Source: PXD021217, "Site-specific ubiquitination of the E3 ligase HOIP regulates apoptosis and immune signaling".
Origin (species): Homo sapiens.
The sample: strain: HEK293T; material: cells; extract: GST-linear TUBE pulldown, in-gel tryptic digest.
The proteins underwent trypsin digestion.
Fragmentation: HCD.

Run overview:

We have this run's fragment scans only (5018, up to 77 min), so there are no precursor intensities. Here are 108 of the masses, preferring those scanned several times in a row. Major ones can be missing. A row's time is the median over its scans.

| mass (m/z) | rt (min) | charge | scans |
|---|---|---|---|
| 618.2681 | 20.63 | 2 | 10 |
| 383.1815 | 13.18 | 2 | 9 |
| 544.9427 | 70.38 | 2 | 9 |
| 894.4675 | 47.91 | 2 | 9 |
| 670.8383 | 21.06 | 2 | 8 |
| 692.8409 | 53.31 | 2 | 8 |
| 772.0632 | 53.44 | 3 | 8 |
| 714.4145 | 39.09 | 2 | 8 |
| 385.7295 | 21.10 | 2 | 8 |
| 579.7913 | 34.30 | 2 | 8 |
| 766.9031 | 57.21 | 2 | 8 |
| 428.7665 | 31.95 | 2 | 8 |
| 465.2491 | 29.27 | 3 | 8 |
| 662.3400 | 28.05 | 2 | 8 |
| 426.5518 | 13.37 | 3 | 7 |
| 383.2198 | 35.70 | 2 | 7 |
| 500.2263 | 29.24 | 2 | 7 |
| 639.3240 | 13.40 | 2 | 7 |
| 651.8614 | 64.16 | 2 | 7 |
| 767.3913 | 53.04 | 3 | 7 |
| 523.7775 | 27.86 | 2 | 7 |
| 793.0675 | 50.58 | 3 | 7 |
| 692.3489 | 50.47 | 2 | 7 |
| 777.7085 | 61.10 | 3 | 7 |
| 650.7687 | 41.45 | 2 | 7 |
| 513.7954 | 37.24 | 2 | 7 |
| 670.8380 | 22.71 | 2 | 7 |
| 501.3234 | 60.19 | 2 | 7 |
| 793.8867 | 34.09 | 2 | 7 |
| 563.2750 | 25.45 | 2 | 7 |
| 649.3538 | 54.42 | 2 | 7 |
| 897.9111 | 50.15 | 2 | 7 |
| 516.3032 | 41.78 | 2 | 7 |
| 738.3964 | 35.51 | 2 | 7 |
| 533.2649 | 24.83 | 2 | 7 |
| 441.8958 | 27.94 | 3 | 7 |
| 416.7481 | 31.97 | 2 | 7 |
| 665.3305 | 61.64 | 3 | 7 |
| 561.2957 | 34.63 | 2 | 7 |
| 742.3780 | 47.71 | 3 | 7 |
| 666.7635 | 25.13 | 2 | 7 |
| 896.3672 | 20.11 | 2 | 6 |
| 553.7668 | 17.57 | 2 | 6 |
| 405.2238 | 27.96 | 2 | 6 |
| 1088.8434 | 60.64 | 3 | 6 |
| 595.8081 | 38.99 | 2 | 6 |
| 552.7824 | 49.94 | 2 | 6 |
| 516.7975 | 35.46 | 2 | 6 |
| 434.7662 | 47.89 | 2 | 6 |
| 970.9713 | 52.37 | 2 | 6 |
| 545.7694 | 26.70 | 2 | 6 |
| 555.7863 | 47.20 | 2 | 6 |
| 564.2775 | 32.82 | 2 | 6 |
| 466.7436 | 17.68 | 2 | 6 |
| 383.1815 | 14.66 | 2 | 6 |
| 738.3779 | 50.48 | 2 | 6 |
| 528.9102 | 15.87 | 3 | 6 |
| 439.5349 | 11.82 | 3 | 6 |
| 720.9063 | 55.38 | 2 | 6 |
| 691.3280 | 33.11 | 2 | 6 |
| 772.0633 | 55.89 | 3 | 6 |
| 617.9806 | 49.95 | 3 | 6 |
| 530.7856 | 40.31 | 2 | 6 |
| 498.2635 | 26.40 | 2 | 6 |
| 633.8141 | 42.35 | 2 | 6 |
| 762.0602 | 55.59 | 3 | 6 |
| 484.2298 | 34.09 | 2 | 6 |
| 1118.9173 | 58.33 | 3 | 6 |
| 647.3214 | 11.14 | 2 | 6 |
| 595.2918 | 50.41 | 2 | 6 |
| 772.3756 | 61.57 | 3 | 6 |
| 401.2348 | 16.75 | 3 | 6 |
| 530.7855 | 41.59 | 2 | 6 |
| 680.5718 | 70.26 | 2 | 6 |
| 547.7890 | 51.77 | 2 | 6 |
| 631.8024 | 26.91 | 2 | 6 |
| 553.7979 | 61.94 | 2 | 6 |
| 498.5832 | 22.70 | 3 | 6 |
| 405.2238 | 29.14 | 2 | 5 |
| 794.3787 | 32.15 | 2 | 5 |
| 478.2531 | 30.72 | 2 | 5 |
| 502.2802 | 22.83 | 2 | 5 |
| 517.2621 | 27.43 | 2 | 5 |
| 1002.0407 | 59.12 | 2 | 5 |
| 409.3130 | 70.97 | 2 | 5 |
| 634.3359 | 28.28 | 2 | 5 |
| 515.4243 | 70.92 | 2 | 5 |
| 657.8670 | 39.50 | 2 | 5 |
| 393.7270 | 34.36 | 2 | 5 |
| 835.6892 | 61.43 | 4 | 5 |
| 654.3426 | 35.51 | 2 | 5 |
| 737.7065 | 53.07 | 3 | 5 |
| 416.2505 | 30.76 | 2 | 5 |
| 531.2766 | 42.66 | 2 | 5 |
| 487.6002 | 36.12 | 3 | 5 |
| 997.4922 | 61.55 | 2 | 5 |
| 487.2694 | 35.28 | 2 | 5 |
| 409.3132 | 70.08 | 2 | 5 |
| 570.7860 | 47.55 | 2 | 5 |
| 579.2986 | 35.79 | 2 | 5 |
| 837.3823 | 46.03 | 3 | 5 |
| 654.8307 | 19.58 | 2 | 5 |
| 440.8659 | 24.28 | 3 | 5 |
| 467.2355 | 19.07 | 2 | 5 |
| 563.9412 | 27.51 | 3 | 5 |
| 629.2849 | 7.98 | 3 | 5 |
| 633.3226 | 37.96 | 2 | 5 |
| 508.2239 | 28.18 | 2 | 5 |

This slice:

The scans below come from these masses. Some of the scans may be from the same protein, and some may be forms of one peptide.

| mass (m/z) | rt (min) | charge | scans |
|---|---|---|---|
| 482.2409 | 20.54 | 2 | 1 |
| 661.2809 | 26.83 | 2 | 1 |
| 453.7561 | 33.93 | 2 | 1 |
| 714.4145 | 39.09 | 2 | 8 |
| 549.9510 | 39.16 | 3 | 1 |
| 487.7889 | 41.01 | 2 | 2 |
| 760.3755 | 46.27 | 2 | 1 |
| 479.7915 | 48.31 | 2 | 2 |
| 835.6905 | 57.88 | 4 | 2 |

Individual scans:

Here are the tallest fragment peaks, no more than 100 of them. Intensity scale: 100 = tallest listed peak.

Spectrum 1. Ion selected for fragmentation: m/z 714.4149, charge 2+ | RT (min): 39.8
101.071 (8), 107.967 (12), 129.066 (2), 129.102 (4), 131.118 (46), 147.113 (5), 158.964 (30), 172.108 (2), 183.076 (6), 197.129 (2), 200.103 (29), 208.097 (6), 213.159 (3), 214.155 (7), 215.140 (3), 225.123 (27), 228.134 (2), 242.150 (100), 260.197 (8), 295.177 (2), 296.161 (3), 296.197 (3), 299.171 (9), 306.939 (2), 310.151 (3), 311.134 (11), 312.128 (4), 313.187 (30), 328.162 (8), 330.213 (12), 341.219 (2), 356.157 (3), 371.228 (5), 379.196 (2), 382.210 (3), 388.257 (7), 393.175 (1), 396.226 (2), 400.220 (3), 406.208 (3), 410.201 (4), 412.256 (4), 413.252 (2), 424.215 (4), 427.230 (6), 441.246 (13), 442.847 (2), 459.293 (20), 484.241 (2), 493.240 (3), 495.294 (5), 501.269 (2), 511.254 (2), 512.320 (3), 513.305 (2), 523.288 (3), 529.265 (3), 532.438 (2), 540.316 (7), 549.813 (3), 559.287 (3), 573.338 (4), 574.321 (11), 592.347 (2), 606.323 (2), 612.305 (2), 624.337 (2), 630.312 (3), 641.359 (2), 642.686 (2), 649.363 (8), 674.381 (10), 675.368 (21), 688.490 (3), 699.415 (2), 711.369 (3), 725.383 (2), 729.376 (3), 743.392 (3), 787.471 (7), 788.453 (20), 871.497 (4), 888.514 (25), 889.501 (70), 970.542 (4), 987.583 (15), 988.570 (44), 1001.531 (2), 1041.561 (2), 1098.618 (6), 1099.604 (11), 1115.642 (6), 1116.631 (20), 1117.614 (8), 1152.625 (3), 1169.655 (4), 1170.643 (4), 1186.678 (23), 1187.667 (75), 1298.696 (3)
Top hit: no reliable match

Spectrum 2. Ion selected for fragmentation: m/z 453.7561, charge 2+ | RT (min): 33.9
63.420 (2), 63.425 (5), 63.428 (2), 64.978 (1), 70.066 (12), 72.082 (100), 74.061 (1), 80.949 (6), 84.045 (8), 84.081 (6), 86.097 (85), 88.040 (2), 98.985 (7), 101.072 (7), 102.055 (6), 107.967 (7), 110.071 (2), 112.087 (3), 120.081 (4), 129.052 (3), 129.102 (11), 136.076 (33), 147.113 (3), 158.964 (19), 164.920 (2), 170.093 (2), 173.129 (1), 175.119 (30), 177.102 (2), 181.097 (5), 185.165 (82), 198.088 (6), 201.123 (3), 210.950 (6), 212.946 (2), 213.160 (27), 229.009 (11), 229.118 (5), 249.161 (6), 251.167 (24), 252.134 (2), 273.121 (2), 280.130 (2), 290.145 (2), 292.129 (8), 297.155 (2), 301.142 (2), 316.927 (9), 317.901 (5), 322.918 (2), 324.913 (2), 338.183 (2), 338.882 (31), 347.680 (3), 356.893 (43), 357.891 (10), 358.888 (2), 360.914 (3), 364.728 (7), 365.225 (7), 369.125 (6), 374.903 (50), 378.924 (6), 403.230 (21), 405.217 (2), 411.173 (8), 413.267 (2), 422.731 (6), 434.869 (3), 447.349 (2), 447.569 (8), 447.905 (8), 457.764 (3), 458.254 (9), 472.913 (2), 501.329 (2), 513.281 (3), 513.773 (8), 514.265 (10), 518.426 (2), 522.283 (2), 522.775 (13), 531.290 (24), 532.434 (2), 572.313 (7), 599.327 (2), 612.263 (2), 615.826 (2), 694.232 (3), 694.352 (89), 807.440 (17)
Top hit: VLYQLDR
Conf.: confident, 99%
Peaks accounted for:
imm V 72.082
imm Q-NH3 84.045
imm L/I 86.097
imm D 88.040
imm Q 101.072
imm R-NH3 112.087
imm Y 136.076
y1+ 175.119
a2+ 185.165
internal-LD-CO 201.123
b2+ 213.160
internal-LD 229.118
y2-NH3+ 273.121
y2+ 290.145
internal-YQ 292.129
y5++ 347.680
y3+ 403.230
y4-H2O+ 513.281
y4-NH3+ 514.265
y4+ 531.290
y5+ 694.352
y6+ 807.440

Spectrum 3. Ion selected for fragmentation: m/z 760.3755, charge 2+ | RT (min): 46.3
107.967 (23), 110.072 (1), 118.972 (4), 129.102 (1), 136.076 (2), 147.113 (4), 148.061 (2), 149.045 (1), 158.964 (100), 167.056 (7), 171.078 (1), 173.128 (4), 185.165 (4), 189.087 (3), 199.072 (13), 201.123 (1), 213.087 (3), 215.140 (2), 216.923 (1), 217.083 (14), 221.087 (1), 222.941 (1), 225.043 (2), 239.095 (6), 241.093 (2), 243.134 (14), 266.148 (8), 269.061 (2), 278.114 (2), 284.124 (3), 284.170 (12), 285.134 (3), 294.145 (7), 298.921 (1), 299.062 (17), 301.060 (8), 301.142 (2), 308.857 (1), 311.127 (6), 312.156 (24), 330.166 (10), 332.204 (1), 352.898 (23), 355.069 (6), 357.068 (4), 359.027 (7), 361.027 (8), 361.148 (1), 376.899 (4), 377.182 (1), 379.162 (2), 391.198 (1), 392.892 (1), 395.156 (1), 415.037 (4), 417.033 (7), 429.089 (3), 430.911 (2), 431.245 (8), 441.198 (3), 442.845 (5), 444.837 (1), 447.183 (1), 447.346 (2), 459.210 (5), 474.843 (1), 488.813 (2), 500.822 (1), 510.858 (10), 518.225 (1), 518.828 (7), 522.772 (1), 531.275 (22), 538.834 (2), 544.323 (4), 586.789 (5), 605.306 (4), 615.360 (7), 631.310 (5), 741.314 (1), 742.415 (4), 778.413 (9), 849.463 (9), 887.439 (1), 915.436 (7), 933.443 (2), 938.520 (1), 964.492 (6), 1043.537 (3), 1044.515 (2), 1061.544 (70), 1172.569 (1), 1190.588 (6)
Top hit: ESLEPDAYALFHK
Conf.: confident, 99%
Peaks accounted for:
imm H 110.072
y1-H2O+ 129.102
imm Y 136.076
y1+ 147.113
a2+ 189.087
b2-H2O+ 199.072
b2+ 217.083
internal-PDA 284.124
y2+ 284.170
b3-H2O+ 312.156
b3+ 330.166
y3+ 431.245
b4-H2O+ 441.198
b4+ 459.210
internal-PDAYA 518.225
y9++ 531.275
y4+ 544.323
y10-H2O++ 586.789
y5+ 615.360
internal-PDAYAL 631.310
y7+ 849.463
y8+ 964.492
y9-H2O+ 1043.537
y9-NH3+ 1044.515
y9+ 1061.544
y10-H2O+ 1172.569
y10+ 1190.588

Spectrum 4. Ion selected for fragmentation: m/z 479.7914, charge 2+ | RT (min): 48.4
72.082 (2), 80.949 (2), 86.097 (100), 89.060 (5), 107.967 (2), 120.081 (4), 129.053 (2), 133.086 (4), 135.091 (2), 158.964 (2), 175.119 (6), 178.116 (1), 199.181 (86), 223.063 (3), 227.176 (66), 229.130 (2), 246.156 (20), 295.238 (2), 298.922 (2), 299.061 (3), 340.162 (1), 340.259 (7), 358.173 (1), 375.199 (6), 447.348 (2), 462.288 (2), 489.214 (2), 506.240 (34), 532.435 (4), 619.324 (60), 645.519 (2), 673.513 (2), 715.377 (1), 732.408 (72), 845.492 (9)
Top hit: LLILMEAR
Conf.: confident, 99%
Peaks accounted for:
imm L/I 86.097
y1+ 175.119
a2+ 199.181
b2+ 227.176
y2-NH3+ 229.130
y2+ 246.156
b3+ 340.259
y3-NH3+ 358.173
y3+ 375.199
y4-NH3+ 489.214
y4+ 506.240
y5+ 619.324
y6-NH3+ 715.377
y6+ 732.408
y7+ 845.492

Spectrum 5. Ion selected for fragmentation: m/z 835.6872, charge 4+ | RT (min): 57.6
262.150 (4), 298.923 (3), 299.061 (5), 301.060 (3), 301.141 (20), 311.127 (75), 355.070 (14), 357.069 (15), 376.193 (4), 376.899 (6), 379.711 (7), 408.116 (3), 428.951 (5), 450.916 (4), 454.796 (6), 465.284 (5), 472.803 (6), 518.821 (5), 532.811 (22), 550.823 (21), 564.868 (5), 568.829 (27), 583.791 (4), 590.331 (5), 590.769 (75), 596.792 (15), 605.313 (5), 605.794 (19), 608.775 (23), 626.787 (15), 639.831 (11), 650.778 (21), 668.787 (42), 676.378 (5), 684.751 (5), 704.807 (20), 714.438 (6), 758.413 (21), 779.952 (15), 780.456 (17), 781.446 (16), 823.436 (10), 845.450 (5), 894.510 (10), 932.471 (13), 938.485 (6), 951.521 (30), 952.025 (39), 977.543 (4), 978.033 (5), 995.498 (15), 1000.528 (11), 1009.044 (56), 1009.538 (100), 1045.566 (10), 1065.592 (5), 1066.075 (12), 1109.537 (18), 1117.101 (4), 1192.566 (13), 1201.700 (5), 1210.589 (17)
Top hit: unassigned

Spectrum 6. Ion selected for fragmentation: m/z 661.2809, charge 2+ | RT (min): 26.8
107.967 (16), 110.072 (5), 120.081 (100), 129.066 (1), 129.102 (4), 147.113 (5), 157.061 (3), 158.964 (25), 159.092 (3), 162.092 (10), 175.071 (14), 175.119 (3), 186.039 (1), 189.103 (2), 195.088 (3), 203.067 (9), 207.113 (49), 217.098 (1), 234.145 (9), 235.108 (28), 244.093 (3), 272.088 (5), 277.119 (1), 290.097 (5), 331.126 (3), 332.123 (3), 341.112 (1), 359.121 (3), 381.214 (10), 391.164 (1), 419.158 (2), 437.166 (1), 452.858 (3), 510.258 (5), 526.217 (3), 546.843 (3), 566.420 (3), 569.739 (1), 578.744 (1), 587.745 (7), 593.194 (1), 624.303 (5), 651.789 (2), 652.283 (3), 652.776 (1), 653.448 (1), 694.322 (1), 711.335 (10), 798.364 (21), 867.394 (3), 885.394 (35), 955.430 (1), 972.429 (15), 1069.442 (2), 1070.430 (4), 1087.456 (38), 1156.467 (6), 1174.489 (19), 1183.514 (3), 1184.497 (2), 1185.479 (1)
Top hit: FSN[+0.9840]SSSSNEFSK
Conf.: confident, 99%
Peaks accounted for:
imm F 120.081
y1-H2O+ 129.102
y1+ 147.113
internal-SS-H2O 157.061
internal-SS 175.071
internal-SN[+0.9840] 203.067
a2+ 207.113
b2-H2O+ 217.098
y2+ 234.145
b2+ 235.108
internal-NE 244.093
internal-SN[+0.9840]S-H2O 272.088
internal-EF 277.119
internal-SN[+0.9840]S 290.097
internal-SNE 331.126
b3-H2O+ 332.123
y3+ 381.214
internal-NEF 391.164
b4-H2O+ 419.158
b4+ 437.166
y4+ 510.258
y11-H2O++ 578.744
y11++ 587.745
y5+ 624.303
precursor-H2O++ 652.283
y6+ 711.335
y7+ 798.364
y8+ 885.394
y9+ 972.429
y10-H2O+ 1069.442
y10-NH3+ 1070.430
y10+ 1087.456
y11-H2O+ 1156.467
y11+ 1174.489

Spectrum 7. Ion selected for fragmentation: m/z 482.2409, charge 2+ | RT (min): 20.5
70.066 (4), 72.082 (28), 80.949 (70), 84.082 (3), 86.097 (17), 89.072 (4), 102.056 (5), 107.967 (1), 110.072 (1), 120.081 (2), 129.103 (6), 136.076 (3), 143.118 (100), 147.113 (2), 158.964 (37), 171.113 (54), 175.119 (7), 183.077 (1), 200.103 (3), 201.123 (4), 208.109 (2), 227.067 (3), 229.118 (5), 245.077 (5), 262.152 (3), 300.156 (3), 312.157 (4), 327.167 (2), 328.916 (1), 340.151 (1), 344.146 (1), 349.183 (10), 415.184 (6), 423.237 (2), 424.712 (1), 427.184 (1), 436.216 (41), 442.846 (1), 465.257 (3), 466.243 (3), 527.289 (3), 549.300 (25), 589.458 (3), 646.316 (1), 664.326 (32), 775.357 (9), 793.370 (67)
Top hit: AVEDISSSR
Conf.: confident, 99%
Peaks accounted for:
imm V 72.082
imm L/I 86.097
imm E 102.056
a2+ 143.118
b2+ 171.113
y1+ 175.119
internal-IS 201.123
internal-ED-H2O 227.067
internal-VE 229.118
internal-ED 245.077
y2+ 262.152
b3+ 300.156
internal-VED 344.146
y3+ 349.183
b4+ 415.184
y4+ 436.216
y5+ 549.300
y6-H2O+ 646.316
y6+ 664.326
y7-H2O+ 775.357
y7+ 793.370

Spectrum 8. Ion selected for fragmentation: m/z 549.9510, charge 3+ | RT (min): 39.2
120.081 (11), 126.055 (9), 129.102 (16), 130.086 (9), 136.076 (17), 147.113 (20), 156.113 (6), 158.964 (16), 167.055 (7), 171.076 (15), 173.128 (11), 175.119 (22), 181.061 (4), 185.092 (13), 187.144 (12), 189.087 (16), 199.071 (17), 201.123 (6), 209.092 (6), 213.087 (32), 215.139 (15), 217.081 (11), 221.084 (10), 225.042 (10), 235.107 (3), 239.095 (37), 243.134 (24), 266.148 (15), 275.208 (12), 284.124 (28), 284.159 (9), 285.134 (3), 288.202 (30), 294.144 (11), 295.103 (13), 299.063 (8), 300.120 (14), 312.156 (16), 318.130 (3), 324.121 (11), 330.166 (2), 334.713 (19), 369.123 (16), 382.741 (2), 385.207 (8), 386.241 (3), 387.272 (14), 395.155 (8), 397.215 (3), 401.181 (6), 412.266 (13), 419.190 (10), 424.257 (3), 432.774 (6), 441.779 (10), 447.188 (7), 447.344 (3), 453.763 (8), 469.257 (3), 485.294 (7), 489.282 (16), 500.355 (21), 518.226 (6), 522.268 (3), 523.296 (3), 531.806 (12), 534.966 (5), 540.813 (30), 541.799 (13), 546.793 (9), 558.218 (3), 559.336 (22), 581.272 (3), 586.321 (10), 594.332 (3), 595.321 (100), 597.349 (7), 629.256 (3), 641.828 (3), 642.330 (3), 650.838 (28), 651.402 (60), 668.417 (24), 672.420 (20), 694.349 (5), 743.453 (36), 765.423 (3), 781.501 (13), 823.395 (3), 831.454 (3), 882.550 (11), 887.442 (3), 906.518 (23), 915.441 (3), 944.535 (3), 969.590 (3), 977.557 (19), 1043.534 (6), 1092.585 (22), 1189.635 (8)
Against scan 3, the neutral mass is about 128.09 Da heavier. Recurring here: that scan's b2+, b3+ and y1+. Shifted by that mass: scan 3's y2+ to 412.266 (y3+ here), y3+ to 559.336 (y4+ here), y4+ to 672.420 (y5+ here), y5+ to 743.453 (y6+ here), y7+ to 977.557 (y8+ here).
Top hit: ESLEPDAYALFHKK
Conf.: confident, 99%
Peaks accounted for:
imm F 120.081
y1-H2O+ 129.102
y1-NH3+ 130.086
imm Y 136.076
y1+ 147.113
a2+ 189.087
b2-H2O+ 199.071
b2+ 217.081
y2+ 275.208
internal-PDA 284.124
b3-H2O+ 312.156
b3+ 330.166
y3+ 412.266
internal-PDAY 447.188
y7++ 453.763
internal-ALFH 469.257
y8++ 489.282
internal-PDAYA 518.226
y9++ 546.793
y4+ 559.336
y10-H2O++ 586.321
y10++ 595.321
y11-H2O++ 650.838
y5+ 672.420
y6+ 743.453
y7+ 906.518
y8+ 977.557
y9+ 1092.585
y10+ 1189.635

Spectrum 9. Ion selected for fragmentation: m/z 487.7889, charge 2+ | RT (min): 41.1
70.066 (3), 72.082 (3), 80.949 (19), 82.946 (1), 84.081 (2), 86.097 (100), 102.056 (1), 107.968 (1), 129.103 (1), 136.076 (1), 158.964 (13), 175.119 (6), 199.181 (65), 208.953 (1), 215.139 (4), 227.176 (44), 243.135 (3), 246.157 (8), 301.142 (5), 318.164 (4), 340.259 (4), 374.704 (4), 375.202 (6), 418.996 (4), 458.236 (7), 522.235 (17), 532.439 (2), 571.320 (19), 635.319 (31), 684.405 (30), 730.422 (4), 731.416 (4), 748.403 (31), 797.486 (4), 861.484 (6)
Against scan 4, this peptide measures about 16.00 Da heavier. Shared peaks include scan 4's b2+, b3+, y1+, y2+ and y3+. Moved by the same mass: that scan's y4+ to 522.235, y5+ to 635.319, y6+ to 748.403, y7+ to 861.484.
Top hit: LLILM[+15.9949]EAR
Conf.: confident, 99%
Peaks accounted for:
imm L/I 86.097
imm E 102.056
y1+ 175.119
a2+ 199.181
b2+ 227.176
y2+ 246.157
y5++ 318.164
b3+ 340.259
y6++ 374.704
y3+ 375.202
y4-CH4SO+ 458.236
y4+ 522.235
y5-CH4SO+ 571.320
y5+ 635.319
y6-CH4SO+ 684.405
y6+ 748.403
y7-CH4SO+ 797.486
y7+ 861.484

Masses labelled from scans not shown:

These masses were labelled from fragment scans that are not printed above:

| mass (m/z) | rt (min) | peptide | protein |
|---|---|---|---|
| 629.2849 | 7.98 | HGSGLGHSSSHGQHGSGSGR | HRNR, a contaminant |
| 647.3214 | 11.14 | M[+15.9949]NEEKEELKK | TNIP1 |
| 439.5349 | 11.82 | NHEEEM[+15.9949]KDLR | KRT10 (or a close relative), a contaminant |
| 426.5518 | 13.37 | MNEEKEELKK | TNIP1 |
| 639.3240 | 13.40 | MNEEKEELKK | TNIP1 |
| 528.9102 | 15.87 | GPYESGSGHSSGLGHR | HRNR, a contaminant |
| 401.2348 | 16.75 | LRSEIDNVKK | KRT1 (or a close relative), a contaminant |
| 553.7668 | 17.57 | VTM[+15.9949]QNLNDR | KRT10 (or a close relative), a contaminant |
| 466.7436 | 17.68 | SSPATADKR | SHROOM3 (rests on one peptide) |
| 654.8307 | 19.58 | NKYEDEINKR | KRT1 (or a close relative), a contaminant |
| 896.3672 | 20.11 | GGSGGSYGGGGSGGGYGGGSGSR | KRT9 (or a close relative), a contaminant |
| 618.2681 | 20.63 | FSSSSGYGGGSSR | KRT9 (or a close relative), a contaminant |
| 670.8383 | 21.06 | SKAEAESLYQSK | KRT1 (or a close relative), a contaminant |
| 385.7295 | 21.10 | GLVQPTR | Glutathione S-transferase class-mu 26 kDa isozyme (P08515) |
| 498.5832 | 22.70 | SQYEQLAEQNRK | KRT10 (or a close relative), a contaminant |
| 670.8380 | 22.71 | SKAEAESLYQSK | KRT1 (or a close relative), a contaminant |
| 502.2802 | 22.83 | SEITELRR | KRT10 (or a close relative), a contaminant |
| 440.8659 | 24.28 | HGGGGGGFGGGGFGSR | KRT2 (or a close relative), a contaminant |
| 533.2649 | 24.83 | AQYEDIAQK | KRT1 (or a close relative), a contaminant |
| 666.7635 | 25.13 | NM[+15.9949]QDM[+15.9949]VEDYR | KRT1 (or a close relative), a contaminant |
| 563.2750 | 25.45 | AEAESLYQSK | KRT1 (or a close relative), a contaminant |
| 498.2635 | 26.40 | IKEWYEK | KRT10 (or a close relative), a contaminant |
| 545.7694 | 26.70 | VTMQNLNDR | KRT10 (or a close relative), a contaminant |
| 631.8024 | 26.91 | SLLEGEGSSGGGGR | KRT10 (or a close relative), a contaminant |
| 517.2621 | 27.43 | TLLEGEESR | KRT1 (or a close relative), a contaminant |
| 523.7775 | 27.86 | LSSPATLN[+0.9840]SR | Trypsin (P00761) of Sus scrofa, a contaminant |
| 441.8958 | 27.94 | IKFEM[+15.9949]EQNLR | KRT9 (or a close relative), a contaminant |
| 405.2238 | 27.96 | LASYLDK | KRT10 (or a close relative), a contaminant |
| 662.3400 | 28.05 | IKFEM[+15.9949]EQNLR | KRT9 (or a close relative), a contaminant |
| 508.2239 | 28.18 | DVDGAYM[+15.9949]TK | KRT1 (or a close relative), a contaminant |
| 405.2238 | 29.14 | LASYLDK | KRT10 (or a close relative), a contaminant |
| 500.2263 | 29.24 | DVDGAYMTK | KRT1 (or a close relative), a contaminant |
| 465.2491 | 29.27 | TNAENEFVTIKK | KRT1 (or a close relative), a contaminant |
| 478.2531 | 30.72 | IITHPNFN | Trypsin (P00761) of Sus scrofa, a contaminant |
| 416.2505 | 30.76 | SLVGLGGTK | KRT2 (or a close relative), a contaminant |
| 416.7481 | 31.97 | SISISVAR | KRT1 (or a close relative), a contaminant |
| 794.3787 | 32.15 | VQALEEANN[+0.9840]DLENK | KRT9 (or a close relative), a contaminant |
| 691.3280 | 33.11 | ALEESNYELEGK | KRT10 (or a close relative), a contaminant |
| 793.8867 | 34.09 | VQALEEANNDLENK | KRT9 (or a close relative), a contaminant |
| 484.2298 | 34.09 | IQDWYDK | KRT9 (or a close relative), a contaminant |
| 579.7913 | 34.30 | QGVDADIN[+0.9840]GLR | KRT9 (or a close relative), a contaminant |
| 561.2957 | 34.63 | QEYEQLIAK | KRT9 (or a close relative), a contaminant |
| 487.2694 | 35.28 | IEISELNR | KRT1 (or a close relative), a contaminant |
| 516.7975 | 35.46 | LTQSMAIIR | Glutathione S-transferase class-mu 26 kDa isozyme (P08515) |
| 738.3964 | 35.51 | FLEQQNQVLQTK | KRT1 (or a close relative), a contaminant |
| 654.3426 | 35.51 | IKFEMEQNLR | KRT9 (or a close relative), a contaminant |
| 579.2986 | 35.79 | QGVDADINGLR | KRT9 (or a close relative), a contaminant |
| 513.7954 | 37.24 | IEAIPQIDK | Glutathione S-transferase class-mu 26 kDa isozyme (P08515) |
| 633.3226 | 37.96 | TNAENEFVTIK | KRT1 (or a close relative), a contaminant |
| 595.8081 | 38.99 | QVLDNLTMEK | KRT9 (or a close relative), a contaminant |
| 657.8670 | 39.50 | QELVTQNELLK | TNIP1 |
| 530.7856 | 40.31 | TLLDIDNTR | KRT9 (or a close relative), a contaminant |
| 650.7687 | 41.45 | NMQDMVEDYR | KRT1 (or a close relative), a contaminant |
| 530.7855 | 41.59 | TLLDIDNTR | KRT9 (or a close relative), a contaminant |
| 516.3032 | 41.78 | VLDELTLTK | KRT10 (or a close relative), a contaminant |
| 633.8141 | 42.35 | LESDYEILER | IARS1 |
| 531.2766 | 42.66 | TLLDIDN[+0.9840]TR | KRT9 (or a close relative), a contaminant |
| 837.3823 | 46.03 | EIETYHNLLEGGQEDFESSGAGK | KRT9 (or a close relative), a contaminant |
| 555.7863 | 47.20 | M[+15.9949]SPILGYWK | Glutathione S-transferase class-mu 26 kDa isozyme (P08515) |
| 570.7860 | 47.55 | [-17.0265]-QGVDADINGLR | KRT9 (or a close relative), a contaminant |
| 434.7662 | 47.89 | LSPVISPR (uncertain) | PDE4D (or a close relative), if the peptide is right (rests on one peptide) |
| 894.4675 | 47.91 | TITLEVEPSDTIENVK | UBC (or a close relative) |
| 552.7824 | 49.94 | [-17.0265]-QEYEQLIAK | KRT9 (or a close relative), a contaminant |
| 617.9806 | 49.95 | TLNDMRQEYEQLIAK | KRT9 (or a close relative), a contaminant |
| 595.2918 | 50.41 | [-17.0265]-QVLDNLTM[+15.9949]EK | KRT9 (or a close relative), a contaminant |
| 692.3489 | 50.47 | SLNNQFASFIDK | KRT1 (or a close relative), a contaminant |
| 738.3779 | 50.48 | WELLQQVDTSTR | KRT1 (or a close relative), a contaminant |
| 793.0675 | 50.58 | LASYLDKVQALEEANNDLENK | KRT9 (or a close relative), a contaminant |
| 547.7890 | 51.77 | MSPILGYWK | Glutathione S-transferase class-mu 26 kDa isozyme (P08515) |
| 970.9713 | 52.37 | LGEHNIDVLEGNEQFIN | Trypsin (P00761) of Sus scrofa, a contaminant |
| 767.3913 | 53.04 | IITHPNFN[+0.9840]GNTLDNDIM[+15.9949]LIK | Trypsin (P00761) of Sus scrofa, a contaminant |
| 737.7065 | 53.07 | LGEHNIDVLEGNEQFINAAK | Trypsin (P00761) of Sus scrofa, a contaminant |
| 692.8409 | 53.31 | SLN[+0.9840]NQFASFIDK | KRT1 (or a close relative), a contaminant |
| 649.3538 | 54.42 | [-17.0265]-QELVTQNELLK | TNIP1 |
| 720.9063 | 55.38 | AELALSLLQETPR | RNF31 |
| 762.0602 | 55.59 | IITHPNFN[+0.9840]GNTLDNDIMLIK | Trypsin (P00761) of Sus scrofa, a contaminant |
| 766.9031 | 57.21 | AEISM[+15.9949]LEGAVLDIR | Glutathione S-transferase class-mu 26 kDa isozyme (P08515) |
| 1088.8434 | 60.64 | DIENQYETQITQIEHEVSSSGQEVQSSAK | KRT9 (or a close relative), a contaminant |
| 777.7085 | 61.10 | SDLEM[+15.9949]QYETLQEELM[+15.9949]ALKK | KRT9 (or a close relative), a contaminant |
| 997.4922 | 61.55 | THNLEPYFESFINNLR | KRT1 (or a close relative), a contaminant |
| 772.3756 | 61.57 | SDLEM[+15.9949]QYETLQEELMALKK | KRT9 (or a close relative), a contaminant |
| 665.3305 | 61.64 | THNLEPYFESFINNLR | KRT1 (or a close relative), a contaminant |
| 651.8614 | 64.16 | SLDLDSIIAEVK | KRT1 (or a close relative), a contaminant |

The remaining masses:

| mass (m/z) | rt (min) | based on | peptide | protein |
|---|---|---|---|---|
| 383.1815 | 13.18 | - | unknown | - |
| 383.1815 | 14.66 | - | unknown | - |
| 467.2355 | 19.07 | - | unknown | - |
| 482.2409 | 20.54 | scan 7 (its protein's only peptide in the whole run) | AVEDISSSR | BIRC2 (rests on one peptide) |
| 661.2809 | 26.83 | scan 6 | FSN[+0.9840]SSSSNEFSK | FLG2, a contaminant |
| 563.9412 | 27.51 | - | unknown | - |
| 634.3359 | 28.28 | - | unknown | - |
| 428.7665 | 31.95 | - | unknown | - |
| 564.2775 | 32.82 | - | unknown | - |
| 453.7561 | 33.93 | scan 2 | VLYQLDR | POLR3A |
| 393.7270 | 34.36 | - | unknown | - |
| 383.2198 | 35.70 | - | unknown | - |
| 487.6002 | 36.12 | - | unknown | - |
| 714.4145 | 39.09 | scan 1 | unknown | - |
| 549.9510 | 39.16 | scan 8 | ESLEPDAYALFHKK | RNF31 |
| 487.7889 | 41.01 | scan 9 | LLILM[+15.9949]EAR | IARS1 |
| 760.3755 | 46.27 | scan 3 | ESLEPDAYALFHK | RNF31 |
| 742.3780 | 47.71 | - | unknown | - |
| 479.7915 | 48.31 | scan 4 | LLILMEAR | IARS1 |
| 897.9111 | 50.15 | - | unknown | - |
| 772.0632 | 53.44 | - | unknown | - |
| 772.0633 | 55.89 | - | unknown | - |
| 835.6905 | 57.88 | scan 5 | unknown | - |
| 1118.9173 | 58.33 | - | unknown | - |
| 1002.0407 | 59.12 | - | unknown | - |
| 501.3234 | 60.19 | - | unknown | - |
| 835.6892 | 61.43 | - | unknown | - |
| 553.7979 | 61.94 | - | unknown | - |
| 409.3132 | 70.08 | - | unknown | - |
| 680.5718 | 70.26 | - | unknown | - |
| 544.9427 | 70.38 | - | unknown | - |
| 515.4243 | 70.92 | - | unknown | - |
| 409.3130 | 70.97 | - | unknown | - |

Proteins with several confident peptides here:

- Scans 3 and 8: 2 peptides of E3 ubiquitin-protein ligase RNF31 (RNF31, Q96EP0). These scans cover residues 771-784 of its 1072 residues.